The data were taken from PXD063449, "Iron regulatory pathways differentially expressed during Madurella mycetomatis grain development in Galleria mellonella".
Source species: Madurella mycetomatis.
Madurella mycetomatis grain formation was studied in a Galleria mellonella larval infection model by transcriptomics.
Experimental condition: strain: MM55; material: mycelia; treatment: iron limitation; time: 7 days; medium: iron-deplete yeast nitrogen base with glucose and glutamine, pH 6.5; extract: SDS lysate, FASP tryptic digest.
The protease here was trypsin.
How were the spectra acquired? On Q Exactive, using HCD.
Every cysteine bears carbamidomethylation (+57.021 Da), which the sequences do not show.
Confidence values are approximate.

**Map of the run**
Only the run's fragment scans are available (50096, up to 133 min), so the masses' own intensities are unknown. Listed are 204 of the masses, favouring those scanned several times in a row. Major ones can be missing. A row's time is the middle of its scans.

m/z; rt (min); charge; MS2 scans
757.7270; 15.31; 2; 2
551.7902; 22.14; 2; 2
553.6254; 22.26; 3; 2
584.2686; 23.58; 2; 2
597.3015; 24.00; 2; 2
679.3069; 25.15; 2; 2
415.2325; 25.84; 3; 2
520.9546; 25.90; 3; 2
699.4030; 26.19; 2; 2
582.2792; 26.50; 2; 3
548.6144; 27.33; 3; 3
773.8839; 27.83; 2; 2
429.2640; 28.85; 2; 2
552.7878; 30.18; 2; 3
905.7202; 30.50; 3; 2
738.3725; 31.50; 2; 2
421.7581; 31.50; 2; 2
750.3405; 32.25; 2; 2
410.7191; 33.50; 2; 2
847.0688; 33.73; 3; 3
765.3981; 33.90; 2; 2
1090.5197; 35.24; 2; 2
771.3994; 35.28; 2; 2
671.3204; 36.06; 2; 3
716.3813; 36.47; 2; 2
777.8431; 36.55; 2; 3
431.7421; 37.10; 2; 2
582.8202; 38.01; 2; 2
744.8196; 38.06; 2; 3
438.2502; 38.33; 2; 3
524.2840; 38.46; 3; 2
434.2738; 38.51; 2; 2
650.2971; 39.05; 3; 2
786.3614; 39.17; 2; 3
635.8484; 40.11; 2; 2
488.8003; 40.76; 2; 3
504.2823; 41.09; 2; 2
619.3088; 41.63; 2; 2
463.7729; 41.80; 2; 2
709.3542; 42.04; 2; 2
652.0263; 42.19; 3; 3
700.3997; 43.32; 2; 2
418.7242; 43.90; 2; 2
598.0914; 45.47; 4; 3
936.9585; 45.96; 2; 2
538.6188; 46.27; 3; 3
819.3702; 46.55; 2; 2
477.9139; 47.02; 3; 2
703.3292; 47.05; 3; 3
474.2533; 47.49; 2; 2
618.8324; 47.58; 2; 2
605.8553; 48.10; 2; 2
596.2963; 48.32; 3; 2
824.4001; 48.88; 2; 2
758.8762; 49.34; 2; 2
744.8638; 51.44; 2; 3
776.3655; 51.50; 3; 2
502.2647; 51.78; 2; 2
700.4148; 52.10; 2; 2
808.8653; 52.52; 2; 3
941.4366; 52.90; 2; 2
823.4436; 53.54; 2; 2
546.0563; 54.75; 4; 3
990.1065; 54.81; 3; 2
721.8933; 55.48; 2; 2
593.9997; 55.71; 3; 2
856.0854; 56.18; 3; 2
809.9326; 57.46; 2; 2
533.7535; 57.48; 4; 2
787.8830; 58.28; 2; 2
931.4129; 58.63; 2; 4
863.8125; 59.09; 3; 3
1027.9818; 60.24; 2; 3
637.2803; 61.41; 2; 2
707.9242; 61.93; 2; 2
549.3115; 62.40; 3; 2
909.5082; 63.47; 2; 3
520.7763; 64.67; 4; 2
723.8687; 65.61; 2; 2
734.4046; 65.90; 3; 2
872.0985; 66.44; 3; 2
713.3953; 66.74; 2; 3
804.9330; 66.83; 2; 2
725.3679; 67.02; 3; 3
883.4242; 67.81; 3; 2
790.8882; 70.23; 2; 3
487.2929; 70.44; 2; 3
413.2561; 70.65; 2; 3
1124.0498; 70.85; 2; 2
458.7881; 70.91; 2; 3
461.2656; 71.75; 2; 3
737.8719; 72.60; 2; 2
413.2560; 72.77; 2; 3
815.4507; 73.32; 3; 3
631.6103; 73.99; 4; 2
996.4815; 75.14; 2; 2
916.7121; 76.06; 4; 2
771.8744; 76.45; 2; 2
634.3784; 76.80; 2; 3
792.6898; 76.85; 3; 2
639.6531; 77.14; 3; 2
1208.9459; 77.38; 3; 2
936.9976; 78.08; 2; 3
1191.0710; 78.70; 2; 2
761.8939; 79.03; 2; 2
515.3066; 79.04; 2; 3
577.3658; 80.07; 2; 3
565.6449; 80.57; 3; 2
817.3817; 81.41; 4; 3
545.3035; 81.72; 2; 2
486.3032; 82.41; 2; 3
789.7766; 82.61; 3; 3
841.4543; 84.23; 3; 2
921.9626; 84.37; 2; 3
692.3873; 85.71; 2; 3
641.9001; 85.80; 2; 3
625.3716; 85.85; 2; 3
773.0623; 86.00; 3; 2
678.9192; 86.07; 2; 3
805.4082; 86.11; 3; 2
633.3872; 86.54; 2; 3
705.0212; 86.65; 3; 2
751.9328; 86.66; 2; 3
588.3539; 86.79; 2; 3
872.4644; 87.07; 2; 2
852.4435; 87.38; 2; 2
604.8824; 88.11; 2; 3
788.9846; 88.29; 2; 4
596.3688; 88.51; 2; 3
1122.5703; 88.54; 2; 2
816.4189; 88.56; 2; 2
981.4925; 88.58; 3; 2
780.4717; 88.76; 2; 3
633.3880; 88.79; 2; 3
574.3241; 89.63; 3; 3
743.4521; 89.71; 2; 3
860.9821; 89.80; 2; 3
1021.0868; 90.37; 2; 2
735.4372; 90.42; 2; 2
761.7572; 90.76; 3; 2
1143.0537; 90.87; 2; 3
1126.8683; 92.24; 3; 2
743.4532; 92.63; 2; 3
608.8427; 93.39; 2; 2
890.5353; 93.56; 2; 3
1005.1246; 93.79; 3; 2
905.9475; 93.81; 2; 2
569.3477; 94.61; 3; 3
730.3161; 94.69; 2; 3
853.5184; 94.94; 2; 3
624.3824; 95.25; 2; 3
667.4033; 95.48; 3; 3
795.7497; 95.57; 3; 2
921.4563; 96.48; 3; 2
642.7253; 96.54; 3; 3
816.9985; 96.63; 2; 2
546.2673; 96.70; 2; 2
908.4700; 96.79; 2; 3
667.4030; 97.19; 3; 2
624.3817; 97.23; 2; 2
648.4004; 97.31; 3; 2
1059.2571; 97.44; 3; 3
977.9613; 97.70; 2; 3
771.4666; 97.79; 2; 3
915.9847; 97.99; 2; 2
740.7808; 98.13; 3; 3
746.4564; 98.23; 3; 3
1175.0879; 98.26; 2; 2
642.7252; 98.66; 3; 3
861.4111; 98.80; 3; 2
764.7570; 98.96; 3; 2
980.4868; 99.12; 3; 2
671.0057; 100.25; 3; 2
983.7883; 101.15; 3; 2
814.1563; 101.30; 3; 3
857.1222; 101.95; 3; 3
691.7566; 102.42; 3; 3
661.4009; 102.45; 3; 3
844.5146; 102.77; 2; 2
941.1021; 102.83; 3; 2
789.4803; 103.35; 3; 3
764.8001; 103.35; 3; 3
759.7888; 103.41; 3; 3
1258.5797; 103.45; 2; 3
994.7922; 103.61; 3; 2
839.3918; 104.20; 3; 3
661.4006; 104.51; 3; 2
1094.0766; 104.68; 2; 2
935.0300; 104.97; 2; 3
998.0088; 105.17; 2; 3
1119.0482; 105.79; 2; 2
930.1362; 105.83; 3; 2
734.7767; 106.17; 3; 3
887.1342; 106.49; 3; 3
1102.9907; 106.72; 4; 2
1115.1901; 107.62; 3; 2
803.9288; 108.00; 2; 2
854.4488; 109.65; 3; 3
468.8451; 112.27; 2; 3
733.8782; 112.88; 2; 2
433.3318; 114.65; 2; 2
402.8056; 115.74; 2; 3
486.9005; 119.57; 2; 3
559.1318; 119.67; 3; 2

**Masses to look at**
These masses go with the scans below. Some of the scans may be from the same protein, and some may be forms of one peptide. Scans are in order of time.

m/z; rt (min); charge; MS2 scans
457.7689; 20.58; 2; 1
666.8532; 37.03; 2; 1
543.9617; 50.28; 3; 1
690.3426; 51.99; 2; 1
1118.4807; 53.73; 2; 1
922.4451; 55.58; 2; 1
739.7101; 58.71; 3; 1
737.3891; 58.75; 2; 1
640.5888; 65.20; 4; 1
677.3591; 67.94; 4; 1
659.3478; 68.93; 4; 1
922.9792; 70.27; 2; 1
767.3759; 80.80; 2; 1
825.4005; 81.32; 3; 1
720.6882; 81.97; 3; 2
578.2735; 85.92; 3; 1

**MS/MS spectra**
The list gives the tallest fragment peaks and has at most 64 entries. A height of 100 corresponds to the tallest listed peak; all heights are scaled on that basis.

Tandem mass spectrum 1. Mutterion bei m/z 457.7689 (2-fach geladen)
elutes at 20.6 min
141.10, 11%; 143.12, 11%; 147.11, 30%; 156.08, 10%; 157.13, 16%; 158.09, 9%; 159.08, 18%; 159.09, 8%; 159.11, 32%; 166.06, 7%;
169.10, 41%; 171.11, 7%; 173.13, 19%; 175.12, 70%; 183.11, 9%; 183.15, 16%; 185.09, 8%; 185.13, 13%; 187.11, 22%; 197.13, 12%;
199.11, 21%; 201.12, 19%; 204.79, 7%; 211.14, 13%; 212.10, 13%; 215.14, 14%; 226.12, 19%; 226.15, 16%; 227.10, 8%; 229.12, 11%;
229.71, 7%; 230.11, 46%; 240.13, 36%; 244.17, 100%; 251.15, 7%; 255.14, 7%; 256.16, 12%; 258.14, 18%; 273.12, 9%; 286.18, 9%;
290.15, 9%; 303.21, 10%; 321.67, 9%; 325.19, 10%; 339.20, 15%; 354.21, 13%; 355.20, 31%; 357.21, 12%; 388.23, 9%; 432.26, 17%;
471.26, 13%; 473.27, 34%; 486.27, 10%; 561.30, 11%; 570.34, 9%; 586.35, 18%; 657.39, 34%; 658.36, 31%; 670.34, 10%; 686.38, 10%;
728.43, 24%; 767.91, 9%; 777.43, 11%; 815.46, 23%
Marked peaks: 147.11 -> y1 +K, 244.17 -> y2 +P, 473.27 -> y4 +TQ, 586.35 -> y5 +I, 657.39 -> y6 +A, 728.43 -> y7 +A, 815.46 -> y8 +S, 187.11 -> b2 +VS, 258.14 -> b3 +A, 226.15 -> y2-H2O, 354.21 -> y3-H2O, 355.20 -> y3-NH3, 169.10 -> b2-H2O, 240.13 -> b3-H2O, 159.11 -> a2, 212.10 -> SAA-H2O internal, 230.11 -> SAA internal, 256.16 -> AAI internal, 286.18 -> AIT internal, 357.21 -> AAIT internal
Sequence: VSAAITQPK (0.99)

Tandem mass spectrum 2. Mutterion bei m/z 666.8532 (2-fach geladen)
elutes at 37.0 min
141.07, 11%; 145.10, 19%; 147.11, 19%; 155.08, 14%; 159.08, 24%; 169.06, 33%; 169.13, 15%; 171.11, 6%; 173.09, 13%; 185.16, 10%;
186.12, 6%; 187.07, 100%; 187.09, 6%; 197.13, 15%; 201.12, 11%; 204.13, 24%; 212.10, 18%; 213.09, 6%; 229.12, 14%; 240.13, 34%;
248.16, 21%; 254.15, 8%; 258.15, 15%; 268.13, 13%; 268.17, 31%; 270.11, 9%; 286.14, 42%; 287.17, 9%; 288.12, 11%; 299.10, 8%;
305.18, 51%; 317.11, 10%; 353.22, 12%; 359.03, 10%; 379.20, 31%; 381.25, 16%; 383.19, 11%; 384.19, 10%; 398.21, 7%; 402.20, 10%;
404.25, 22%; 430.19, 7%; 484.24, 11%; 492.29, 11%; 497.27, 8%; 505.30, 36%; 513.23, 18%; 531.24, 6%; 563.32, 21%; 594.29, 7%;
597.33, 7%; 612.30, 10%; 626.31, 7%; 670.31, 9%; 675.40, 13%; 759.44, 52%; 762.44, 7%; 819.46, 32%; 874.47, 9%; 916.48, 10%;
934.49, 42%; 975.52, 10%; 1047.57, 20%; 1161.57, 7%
Marked peaks: 147.11 -> y1 +K, 204.13 -> y2 +G, 305.18 -> y3 +T, 404.25 -> y4 +V, 505.30 -> y5 +T, 675.40 -> y7 +GI, 762.44 -> y8 +S, 819.46 -> y9 +G, 934.49 -> y10 +D, 1047.57 -> y11 +I, 187.07 -> b2 +EG, 286.14 -> b3 +V, 186.12 -> y2-H2O, 287.17 -> y3-H2O, 916.48 -> y10-H2O, 169.06 -> b2-H2O, 268.13 -> b3-H2O, 159.08 -> a2, 258.15 -> a3, 171.11 -> GI internal, 201.12 -> TV internal, 229.12 -> ID internal, 317.11 -> DGSG internal
Sequence: EGVIDGSGITVTGK (0.99)

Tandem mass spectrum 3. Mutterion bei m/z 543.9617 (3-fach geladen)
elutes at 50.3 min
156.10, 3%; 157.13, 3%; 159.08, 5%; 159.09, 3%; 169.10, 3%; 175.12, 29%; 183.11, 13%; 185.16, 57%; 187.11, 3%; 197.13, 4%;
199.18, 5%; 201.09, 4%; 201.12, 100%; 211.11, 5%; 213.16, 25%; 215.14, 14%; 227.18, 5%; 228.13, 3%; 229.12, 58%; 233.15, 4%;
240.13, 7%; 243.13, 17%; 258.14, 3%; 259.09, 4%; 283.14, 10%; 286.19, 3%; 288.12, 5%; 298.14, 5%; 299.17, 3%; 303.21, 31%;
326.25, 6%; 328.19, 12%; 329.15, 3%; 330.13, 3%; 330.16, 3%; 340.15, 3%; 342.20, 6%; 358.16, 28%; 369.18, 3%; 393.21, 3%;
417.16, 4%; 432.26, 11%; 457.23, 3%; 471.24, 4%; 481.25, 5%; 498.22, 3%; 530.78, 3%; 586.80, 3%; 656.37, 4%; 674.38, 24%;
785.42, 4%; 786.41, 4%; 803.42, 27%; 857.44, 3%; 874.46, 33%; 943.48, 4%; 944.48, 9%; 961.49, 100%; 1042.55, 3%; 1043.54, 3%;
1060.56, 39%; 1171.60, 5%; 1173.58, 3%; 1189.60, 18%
Marked peaks: 175.12 -> y1 +R, 303.21 -> y2 +K, 432.26 -> y3 +E, 674.38 -> y5 +EL, 803.42 -> y6 +E, 874.46 -> y7 +A, 961.49 -> y8 +S, 481.25 -> y8++, 1060.56 -> y9 +V, 530.78 -> y9++, 1189.60 -> y10 +E, 213.16 -> b2 +VL, 328.19 -> b3 +D, 286.19 -> y2-NH3, 656.37 -> y5-H2O, 785.42 -> y6-H2O, 393.21 -> y6-H2O++, 857.44 -> y7-NH3, 943.48 -> y8-H2O, 1042.55 -> y9-H2O, 1043.54 -> y9-NH3, 1171.60 -> y10-H2O, 185.16 -> a2, 159.08 -> SA internal, 169.10 -> VS-H2O internal, 187.11 -> VS internal, 201.09 -> AE internal, 201.12 -> LD-CO internal, 215.14 -> LE-CO internal, 229.12 -> LD internal, 240.13 -> EK-H2O internal, 243.13 -> LE internal, 258.14 -> EK internal, 259.09 -> EE internal, 288.12 -> SAE internal, 330.13 -> AEE internal, 340.15 -> DLE-H2O internal, 342.20 -> LDL internal, 358.16 -> DLE internal, 417.16 -> SAEE internal, 457.23 -> DLEV internal, 471.24 -> LDLE internal
Sequence: VLDLEVSAEELEKR (0.99)

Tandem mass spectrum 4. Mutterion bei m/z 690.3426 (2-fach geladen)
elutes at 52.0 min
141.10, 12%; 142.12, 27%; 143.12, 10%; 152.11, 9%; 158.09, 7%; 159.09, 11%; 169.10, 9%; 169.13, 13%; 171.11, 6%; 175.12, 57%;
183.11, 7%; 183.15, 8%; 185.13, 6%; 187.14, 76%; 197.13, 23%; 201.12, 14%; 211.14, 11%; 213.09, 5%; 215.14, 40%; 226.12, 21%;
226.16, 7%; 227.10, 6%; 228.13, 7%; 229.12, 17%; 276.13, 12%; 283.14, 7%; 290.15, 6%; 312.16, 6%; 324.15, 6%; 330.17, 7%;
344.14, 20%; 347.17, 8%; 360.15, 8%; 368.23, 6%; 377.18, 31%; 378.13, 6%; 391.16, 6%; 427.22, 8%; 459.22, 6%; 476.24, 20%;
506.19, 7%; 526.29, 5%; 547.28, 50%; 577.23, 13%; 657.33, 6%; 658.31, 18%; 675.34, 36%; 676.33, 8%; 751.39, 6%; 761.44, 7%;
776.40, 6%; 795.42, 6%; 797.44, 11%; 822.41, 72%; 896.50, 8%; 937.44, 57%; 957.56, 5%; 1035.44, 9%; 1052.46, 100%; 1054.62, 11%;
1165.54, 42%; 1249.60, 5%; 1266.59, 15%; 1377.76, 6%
Marked peaks: 175.12 -> y1 +R, 290.15 -> y2 +D, 377.18 -> y3 +S, 476.24 -> y4 +V, 547.28 -> y5 +A, 675.34 -> y6 +Q, 822.41 -> y7 +F, 937.44 -> y8 +D, 1052.46 -> y9 +D, 1165.54 -> y10 +I, 1266.59 -> y11 +T, 215.14 -> b2 +LT, 158.09 -> y1-NH3, 360.15 -> y3-NH3, 459.22 -> y4-NH3, 657.33 -> y6-H2O, 658.31 -> y6-NH3, 1035.44 -> y9-NH3, 197.13 -> b2-H2O, 187.14 -> a2, 143.12 -> AV-CO internal, 171.11 -> AV internal, 201.12 -> ID-CO internal, 229.12 -> ID internal, 276.13 -> FQ internal, 312.16 -> TID-H2O internal, 330.17 -> TID internal, 344.14 -> IDD internal, 347.17 -> FQA internal, 378.13 -> DDF internal, 391.16 -> DFQ internal, 506.19 -> DDFQ internal
Sequence: LTIDDFQAVSDR (0.99)

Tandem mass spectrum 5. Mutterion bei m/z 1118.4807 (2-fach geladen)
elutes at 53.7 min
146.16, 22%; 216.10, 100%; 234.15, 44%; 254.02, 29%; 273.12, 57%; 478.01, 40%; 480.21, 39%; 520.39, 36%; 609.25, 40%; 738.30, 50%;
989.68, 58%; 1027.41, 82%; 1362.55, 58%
Marked peaks: 234.15 -> y2 +SK, 480.21 -> y4 +DM, 609.25 -> y5 +E, 738.30 -> y6 +E, 1027.41 -> y9 +GMT, 1362.55 -> y12 +YAT, 216.10 -> b2 +SQ, 273.12 -> b3 +G
Sequence: SQGASQAMLYATGMTEEDMSK (0.90)

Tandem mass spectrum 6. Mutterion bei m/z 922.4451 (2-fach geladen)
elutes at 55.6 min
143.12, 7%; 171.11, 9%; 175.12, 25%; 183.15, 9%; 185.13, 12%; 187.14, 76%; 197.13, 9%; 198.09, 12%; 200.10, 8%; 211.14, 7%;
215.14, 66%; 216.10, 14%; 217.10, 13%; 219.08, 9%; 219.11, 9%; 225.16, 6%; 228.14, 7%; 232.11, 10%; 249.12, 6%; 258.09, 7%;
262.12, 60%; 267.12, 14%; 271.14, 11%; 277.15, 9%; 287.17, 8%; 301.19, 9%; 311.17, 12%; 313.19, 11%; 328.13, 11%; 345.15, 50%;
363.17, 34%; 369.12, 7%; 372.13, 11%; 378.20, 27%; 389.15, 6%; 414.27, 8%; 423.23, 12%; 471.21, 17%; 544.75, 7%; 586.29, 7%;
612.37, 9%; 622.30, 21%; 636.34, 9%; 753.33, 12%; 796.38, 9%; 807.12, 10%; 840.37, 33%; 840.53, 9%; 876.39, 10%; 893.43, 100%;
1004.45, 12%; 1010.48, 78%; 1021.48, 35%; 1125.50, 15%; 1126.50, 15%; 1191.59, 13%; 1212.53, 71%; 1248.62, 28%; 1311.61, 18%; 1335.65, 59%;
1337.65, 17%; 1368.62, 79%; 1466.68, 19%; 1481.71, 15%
Marked peaks: 175.12 -> y1 +R, 622.30 -> y6, 753.33 -> y7 +M, 840.37 -> y8 +S, 1010.48 -> y10 +GI, 1125.50 -> y11 +D, 1212.53 -> y12 +S, 1311.61 -> y13 +V, 1368.62 -> y14 +G, 262.12 -> b2 +FN, 363.17 -> b3 +T, 345.15 -> b3-H2O, 1126.50 -> y11 M+1
Sequence: FNTIGVSDGISMGTTGMR (0.90)
Probable second peptide in the scan: TLYMSGGIQPCNVTFR/2 at m/z 922.45, with 215.14 -> b2, 378.20 -> b3, 796.38 -> y6, 893.43 -> y7, 1191.59 -> y10, 1248.62 -> y11, 1335.65 -> y12, 1466.68 -> y13

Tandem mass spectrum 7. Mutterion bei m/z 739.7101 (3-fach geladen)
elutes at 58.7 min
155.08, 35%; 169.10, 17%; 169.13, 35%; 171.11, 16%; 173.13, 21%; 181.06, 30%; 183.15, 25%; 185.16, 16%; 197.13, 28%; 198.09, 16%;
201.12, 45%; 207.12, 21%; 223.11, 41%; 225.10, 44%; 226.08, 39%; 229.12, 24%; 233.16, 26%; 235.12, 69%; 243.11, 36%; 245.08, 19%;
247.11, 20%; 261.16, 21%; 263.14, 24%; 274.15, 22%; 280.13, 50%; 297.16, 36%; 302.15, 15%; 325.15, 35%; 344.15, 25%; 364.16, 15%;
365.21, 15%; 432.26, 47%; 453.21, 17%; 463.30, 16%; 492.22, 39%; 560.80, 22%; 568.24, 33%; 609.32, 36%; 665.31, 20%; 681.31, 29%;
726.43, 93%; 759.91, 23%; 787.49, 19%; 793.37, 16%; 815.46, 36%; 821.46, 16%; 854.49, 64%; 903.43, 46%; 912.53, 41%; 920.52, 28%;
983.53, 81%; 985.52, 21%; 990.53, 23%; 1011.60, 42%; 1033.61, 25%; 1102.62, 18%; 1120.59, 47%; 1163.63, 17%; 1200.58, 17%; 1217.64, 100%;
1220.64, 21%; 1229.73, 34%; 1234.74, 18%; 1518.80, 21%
Marked peaks: 247.11 -> y2 +PM, 726.43 -> y6, 854.49 -> y7 +Q, 983.53 -> y8 +E, 1120.59 -> y9 +H, 560.80 -> y9++, 1217.64 -> y10 +P, 609.32 -> y10++, 1518.80 -> y13 +PGF, 759.91 -> y13++, 243.11 -> b2 +QN, 225.10 -> b2-H2O, 226.08 -> b2-NH3, 325.15 -> b3-NH3, 453.21 -> b4-H2O, 568.24 -> b5-H2O, 681.31 -> b6-H2O, 302.15 -> PGF internal, 344.15 -> VED internal, 364.16 -> PHE internal, 492.22 -> PHEQ internal, 665.31 -> PGFPHE internal
Sequence: QNVEDLPGFPHEQPIIRPM (0.90)

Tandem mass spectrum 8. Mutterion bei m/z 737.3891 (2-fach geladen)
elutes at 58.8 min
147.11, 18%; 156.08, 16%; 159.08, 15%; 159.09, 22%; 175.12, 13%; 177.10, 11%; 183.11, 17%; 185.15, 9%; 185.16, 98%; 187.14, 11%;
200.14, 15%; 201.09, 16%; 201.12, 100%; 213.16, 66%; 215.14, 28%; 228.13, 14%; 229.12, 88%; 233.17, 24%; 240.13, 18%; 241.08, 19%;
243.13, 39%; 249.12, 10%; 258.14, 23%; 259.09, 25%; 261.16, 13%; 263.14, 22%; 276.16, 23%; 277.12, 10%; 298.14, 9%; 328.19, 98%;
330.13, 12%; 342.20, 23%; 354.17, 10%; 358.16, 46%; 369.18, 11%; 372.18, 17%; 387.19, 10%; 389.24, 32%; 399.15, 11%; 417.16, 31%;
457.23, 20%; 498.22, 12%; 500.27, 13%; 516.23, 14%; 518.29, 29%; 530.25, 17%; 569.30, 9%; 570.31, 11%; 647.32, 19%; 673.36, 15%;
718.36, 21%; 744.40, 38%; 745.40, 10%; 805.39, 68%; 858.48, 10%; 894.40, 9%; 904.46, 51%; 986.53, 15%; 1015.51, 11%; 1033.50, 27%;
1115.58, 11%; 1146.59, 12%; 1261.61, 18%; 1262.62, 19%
Against scan 3, the neutral mass is about 156.10 Da lighter. The peaks in common include that scan's b2 and b3. Shifted by that mass: scan 3's y2 to 147.11 (y1 here), y3 to 276.16 (y2 here), y5 to 518.29 (y4 here), y6 to 647.32 (y5 here), y7 to 718.36 (y6 here).
Marked peaks: 147.11 -> y1 +K, 276.16 -> y2 +E, 389.24 -> y3 +L, 518.29 -> y4 +E, 647.32 -> y5 +E, 718.36 -> y6 +A, 805.39 -> y7 +S, 904.46 -> y8 +V, 1033.50 -> y9 +E, 1146.59 -> y10 +L, 1261.61 -> y11 +D, 213.16 -> b2 +VL, 328.19 -> b3 +D, 570.31 -> b5 +LE, 258.14 -> y2-H2O, 500.27 -> y4-H2O, 185.16 -> a2, 159.08 -> SA internal, 201.09 -> AE internal, 201.12 -> LD-CO internal, 215.14 -> LE-CO internal, 229.12 -> LD internal, 241.08 -> EE-H2O internal, 243.13 -> LE internal, 259.09 -> EE internal, 330.13 -> AEE internal, 342.20 -> LDL internal, 354.17 -> EEL-H2O internal, 358.16 -> DLE internal, 372.18 -> EEL internal, 387.19 -> EVSA internal, 417.16 -> SAEE internal, 457.23 -> DLEV internal, 1262.62 -> y11 M+1
Sequence: VLDLEVSAEELEK (0.99)

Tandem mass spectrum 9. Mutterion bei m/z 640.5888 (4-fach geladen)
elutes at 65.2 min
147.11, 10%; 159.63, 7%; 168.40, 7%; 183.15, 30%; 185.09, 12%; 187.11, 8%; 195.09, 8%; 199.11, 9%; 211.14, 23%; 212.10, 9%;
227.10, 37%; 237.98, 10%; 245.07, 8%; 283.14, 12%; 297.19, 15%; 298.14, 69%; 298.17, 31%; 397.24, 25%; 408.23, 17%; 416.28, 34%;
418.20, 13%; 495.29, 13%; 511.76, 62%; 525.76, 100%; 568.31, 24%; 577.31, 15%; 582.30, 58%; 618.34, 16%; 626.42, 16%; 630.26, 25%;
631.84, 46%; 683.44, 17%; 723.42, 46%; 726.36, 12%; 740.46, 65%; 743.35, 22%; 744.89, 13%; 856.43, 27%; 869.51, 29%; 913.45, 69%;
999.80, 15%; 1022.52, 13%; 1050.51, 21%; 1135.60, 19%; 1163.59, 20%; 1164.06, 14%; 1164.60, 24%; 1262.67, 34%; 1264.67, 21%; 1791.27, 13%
Marked peaks: 147.11 -> y1 +K, 416.28 -> y4 +GLV, 626.42 -> y6 +PI, 683.44 -> y7 +G, 740.46 -> y8 +G, 869.51 -> y9 +E, 630.26 -> b7, 743.35 -> b8 +L, 856.43 -> b9 +I, 913.45 -> b10 +G, 1050.51 -> b11 +H, 525.76 -> b11++, 1163.59 -> b12 +I, 582.30 -> b12++, 1262.67 -> b13 +V, 631.84 -> b13++, 744.89 -> b15++ +PE, 1022.52 -> a11, 1135.60 -> a12, 183.15 -> PI-CO internal, 195.09 -> HG internal, 199.11 -> PE-CO internal, 211.14 -> PI internal, 212.10 -> GGP internal, 227.10 -> PE internal, 298.14 -> PEA internal, 1164.60 -> b12 M+1
Sequence: SGGSHGFLIGHIVPEAMEGGPIGLVK (0.99)

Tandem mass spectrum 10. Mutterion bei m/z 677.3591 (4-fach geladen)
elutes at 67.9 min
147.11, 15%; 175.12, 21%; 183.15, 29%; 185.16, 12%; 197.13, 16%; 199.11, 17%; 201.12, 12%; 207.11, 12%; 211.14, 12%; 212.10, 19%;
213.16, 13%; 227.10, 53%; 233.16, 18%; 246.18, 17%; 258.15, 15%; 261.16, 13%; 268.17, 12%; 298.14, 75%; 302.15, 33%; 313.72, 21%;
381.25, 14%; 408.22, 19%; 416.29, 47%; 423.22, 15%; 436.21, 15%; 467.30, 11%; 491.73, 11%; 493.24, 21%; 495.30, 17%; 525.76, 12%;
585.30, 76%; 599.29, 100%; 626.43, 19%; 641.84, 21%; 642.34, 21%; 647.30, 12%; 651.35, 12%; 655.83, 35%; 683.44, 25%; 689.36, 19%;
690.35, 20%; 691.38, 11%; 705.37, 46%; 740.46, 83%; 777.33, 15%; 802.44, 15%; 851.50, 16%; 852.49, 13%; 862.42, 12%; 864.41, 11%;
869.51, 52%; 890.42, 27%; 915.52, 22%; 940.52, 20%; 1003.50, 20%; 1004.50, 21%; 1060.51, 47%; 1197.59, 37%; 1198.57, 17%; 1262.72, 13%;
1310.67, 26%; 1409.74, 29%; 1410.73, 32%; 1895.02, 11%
Against scan 9, this peptide measures about 147.08 Da heavier. Recurring here: that scan's y1, y4, y6, y7, y8 and y9. Shifted by that mass, divided by the ion's charge: scan 9's b8 to 890.42 (b9 here), b9 to 1003.50 (b10 here), b10 to 1060.51 (b11 here), b11 to 1197.59 (b12 here), b11++ to 599.29 (b12++ here).
Marked peaks: 147.11 -> y1 +K, 246.18 -> y2 +V, 416.29 -> y4 +GL, 626.43 -> y6 +PI, 313.72 -> y6++, 683.44 -> y7 +G, 740.46 -> y8 +G, 869.51 -> y9 +E, 777.33 -> b8, 890.42 -> b9 +L, 1003.50 -> b10 +I, 1060.51 -> b11 +G, 1197.59 -> b12 +H, 599.29 -> b12++, 1310.67 -> b13 +I, 655.83 -> b13++, 1409.74 -> b14 +V, 705.37 -> b14++, 851.50 -> y9-H2O, 852.49 -> y9-NH3, 690.35 -> y14-NH3++, 493.24 -> b10-H2O++, 207.11 -> a2, 862.42 -> a9, 183.15 -> PI-CO internal, 185.16 -> IV-CO internal, 197.13 -> VP internal, 199.11 -> PE-CO internal, 211.14 -> PI internal, 212.10 -> GGP internal, 213.16 -> IV internal, 227.10 -> PE internal, 233.16 -> FL-CO internal, 261.16 -> FL internal, 268.17 -> GPI internal, 298.14 -> PEA internal, 381.25 -> PIGL internal, 1004.50 -> b10 M+1, 1410.73 -> b14 M+1
Sequence: FSGGSHGFLIGHIVPEAMEGGPIGLVK (0.99)

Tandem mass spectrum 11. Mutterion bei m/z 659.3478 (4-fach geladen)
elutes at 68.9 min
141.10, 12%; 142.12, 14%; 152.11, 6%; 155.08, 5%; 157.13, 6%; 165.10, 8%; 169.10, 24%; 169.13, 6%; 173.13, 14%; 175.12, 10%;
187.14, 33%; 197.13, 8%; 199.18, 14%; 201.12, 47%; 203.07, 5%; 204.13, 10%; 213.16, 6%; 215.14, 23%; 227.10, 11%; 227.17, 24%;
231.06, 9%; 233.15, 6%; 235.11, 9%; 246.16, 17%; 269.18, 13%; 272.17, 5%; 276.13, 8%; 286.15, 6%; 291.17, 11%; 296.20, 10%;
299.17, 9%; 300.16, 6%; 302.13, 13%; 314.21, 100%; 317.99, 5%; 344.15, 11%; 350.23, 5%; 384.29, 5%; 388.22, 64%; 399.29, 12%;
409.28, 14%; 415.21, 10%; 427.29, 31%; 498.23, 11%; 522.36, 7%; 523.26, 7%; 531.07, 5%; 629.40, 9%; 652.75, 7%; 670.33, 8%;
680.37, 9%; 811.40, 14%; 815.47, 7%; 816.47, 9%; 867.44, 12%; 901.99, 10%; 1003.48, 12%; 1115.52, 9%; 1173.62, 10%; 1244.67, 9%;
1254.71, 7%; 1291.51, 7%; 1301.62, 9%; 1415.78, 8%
Marked peaks: 204.13 -> y2 +GK, 291.17 -> y3 +S, 388.22 -> y4 +P, 629.40 -> y6 +LK, 815.47 -> y8 +AD, 215.14 -> b2 +LT, 197.13 -> b2-H2O, 187.14 -> a2, 299.17 -> QAV internal, 300.16 -> LAD internal, 302.13 -> VSD internal, 344.15 -> IDD internal
Sequence: LTIDDFQAVSDRTPFLADLKPSGK (0.90)

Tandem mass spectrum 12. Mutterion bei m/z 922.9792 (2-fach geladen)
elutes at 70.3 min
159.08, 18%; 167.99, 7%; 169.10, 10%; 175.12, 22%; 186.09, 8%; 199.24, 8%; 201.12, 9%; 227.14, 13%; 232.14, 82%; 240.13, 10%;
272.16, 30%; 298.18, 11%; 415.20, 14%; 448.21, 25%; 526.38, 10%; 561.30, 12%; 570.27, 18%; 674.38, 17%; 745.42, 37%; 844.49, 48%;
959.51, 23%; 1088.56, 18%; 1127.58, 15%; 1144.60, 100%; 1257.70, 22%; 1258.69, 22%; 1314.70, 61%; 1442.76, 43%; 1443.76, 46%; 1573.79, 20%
Marked peaks: 175.12 -> y1 +R, 232.14 -> y2 +G, 448.21 -> y4 +TD, 561.30 -> y5 +I, 674.38 -> y6 +L, 745.42 -> y7 +A, 844.49 -> y8 +V, 959.51 -> y9 +D, 1144.60 -> y11 +GQ, 1314.70 -> y13 +GL, 1442.76 -> y15 +GA, 1573.79 -> y16 +M, 159.08 -> b2 +SA, 272.16 -> b3 +I, 1127.58 -> y11-NH3, 570.27 -> b7-H2O, 186.09 -> GQ internal, 1443.76 -> y15 M+1
Sequence: SAIMGAGLGQDVALITDGR (0.99)

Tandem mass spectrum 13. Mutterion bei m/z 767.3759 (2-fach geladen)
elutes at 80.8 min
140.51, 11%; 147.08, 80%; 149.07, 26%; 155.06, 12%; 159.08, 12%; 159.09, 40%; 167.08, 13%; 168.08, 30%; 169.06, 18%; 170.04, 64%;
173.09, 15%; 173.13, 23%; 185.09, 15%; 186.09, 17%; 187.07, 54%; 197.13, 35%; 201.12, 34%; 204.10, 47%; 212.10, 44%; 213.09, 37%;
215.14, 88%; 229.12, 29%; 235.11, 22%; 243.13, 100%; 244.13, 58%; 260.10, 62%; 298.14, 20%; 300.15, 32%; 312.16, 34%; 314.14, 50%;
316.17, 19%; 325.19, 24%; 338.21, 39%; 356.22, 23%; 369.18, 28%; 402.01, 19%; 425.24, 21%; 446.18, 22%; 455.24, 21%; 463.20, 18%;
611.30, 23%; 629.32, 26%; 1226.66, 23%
Marked peaks: 147.08 -> y1 +Q, 204.10 -> y2 +G, 463.20 -> y4 +MQ, 243.13 -> b2 +EI, 356.22 -> b3 +I, 629.32 -> b6 +ADS, 186.09 -> y2-H2O, 187.07 -> y2-NH3, 314.14 -> y3-H2O, 338.21 -> b3-H2O, 611.30 -> b6-H2O, 215.14 -> a2, 300.15 -> IAD internal
Sequence: EIIADSIETVMQGQ (0.90)

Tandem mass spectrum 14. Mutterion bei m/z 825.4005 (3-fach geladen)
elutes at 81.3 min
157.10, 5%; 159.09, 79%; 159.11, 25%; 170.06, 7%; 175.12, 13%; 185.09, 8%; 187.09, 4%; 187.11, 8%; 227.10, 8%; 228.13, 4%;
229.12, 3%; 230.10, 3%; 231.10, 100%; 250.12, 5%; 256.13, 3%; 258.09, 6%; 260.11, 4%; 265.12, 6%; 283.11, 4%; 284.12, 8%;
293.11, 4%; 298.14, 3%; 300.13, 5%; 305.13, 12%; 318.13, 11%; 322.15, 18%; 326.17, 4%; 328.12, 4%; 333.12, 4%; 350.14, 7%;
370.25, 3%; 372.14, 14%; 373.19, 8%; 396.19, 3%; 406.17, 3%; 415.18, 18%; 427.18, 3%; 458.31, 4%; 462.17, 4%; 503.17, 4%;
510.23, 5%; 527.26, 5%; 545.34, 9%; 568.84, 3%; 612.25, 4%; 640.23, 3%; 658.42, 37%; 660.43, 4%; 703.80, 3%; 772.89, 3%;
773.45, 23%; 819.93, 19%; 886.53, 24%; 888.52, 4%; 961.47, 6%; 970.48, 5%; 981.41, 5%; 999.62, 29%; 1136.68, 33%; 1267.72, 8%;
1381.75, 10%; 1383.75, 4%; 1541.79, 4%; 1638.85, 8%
Marked peaks: 175.12 -> y1 +R, 458.31 -> y4 +ALV, 545.34 -> y5 +S, 658.42 -> y6 +L, 773.45 -> y7 +D, 886.53 -> y8 +L, 999.62 -> y9 +L, 1136.68 -> y10 +H, 568.84 -> y10++, 1267.72 -> y11 +M, 1381.75 -> y12 +N, 1541.79 -> y13 +C, 1638.85 -> y14 +P, 819.93 -> y14++, 187.11 -> b2 +SV, 373.19 -> b3 +W, 370.25 -> y3-NH3, 961.47 -> y17-NH3++, 159.11 -> a2, 229.12 -> LD internal, 230.10 -> PC-CO internal, 258.09 -> PC internal, 265.12 -> YE-CO internal, 293.11 -> YE internal, 372.14 -> NPC internal, 503.17 -> PCNM internal, 640.23 -> PCNMH internal, 159.09 -> immonium W
Sequence: SVWYEGNPCNMHLLDLSALVR (0.99)

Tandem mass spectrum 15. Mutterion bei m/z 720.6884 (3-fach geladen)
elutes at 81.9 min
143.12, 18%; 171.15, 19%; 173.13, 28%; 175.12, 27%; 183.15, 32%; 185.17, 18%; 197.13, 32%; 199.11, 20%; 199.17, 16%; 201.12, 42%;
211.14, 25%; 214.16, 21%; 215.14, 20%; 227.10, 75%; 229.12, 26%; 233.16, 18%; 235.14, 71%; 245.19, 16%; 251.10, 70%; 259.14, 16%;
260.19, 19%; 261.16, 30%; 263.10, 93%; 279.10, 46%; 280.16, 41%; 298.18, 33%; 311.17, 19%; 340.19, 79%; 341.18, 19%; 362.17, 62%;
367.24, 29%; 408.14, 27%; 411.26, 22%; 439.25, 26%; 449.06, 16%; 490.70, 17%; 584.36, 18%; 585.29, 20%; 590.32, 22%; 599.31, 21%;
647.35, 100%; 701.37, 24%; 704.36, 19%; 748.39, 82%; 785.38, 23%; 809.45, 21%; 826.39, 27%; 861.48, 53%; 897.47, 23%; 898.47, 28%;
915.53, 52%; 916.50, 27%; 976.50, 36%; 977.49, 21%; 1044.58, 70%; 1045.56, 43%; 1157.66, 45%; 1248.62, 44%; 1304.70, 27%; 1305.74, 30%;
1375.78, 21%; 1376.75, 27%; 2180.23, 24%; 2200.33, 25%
Marked peaks: 260.19 -> y2 +IK, 915.53 -> y8, 1044.58 -> y9 +E, 1157.66 -> y10 +I, 1304.70 -> y11 +F, 1375.78 -> y12 +A, 584.36 -> y5-H2O, 235.14 -> a2
Sequence: VYDYEDAFIEALERGEIK (0.90)

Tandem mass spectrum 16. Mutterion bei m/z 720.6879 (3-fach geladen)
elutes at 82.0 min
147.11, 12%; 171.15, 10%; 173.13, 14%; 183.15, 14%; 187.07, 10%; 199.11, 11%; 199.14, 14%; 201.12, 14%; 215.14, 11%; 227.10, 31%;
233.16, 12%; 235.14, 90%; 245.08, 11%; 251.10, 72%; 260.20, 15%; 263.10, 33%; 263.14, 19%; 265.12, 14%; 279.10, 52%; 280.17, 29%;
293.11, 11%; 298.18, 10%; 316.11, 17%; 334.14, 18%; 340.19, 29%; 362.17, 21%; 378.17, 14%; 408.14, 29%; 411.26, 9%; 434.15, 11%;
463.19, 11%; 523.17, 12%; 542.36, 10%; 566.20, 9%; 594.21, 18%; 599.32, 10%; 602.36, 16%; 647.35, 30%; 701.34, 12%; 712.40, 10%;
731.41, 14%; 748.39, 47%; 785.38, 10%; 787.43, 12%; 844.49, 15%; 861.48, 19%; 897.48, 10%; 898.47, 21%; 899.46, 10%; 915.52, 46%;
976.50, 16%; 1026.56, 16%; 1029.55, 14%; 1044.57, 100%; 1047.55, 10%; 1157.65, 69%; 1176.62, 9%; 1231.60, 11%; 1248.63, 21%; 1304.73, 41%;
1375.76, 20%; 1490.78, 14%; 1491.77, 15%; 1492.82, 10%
The same precursor as scan 15 and at about the same time. Shared peaks include scan 15's y2, y8, y9, y10, y11 and y12.
Marked peaks: 147.11 -> y1 +K, 260.20 -> y2 +I, 602.36 -> y5 +RGE, 731.41 -> y6 +E, 844.49 -> y7 +L, 915.52 -> y8 +A, 1044.57 -> y9 +E, 1157.65 -> y10 +I, 1304.73 -> y11 +F, 1375.76 -> y12 +A, 1490.78 -> y13 +D, 263.14 -> b2 +VY, 378.17 -> b3 +D, 1026.56 -> y9-H2O, 235.14 -> a2, 316.11 -> EDA internal, 334.14 -> DAF internal, 408.14 -> DYE internal, 463.19 -> EDAF internal, 523.17 -> DYED internal, 1491.77 -> y13 M+1
Sequence: VYDYEDAFIEALERGEIK (0.99)

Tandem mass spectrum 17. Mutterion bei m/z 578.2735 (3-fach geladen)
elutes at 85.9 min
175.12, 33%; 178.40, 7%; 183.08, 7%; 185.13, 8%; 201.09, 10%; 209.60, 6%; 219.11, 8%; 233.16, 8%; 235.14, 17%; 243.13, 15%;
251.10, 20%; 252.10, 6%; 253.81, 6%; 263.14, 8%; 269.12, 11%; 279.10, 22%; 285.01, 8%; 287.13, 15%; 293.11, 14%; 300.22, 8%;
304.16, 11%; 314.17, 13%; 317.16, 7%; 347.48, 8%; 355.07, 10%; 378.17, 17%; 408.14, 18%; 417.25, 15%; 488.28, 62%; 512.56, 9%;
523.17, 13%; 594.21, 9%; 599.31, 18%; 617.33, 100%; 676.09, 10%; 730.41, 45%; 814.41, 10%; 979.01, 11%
Against scan 16, this peptide measures about 427.24 Da lighter. The peaks in common include scan 16's b2 and b3. Moved by the same mass: that scan's y5 to 175.12 (y1 here), y6 to 304.16 (y2 here), y7 to 417.25 (y3 here), y8 to 488.28 (y4 here), y9 to 617.33 (y5 here).
Marked peaks: 175.12 -> y1 +R, 304.16 -> y2 +E, 417.25 -> y3 +L, 488.28 -> y4 +A, 617.33 -> y5 +E, 730.41 -> y6 +I, 263.14 -> b2 +VY, 378.17 -> b3 +D, 287.13 -> y2-NH3, 599.31 -> y5-H2O, 235.14 -> a2, 183.08 -> EA-H2O internal, 185.13 -> AL internal, 201.09 -> EA internal, 219.11 -> AF internal, 243.13 -> IE internal, 251.10 -> YD-CO internal, 279.10 -> YD internal, 293.11 -> YE internal, 314.17 -> IEA internal, 408.14 -> DYE internal, 523.17 -> DYED internal
Sequence: VYDYEDAFIEALER (0.99)

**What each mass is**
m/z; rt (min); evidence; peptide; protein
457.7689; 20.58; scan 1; VSAAITQPK; dihydroxy-acid dehydratase (A0A175WD94)
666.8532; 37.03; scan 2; EGVIDGSGITVTGK; dihydroxy-acid dehydratase (A0A175WD94)
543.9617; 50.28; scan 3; VLDLEVSAEELEKR; dihydroxy-acid dehydratase (A0A175WD94)
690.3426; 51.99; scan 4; LTIDDFQAVSDR; dihydroxy-acid dehydratase (A0A175WD94)
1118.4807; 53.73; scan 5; SQGASQAMLYATGMTEEDMSK; dihydroxy-acid dehydratase (A0A175WD94)
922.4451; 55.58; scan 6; FNTIGVSDGISMGTTGMR; dihydroxy-acid dehydratase (A0A175WD94)
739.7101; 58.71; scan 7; QNVEDLPGFPHEQPIIRPM; dihydroxy-acid dehydratase (A0A175WD94)
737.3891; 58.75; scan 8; VLDLEVSAEELEK; dihydroxy-acid dehydratase (A0A175WD94)
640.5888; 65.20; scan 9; SGGSHGFLIGHIVPEAMEGGPIGLVK; dihydroxy-acid dehydratase (A0A175WD94)
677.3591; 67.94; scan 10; FSGGSHGFLIGHIVPEAMEGGPIGLVK; dihydroxy-acid dehydratase (A0A175WD94)
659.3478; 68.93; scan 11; LTIDDFQAVSDRTPFLADLKPSGK; dihydroxy-acid dehydratase (A0A175WD94)
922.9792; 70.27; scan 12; SAIMGAGLGQDVALITDGR; dihydroxy-acid dehydratase (A0A175WD94)
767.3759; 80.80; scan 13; EIIADSIETVMQGQ; dihydroxy-acid dehydratase (A0A175WD94)
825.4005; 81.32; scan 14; SVWYEGNPCNMHLLDLSALVR; dihydroxy-acid dehydratase (A0A175WD94)
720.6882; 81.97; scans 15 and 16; VYDYEDAFIEALERGEIK; dihydroxy-acid dehydratase (A0A175WD94)
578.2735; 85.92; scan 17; VYDYEDAFIEALER; dihydroxy-acid dehydratase (A0A175WD94)

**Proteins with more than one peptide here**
- Scans 1, 2, 3, 4, 5, 6, 7, 8, 9, 10, 11, 12, 13, 14, 15, 16 and 17: 16 peptides of dihydroxy-acid dehydratase (MMYC01_201742, A0A175WD94). These scans cover residues 45-74, 81-101, 114-131, 138-151, 329-352, 374-387, 391-409, 449-466, 494-539 and 552-565 of its 600 residues.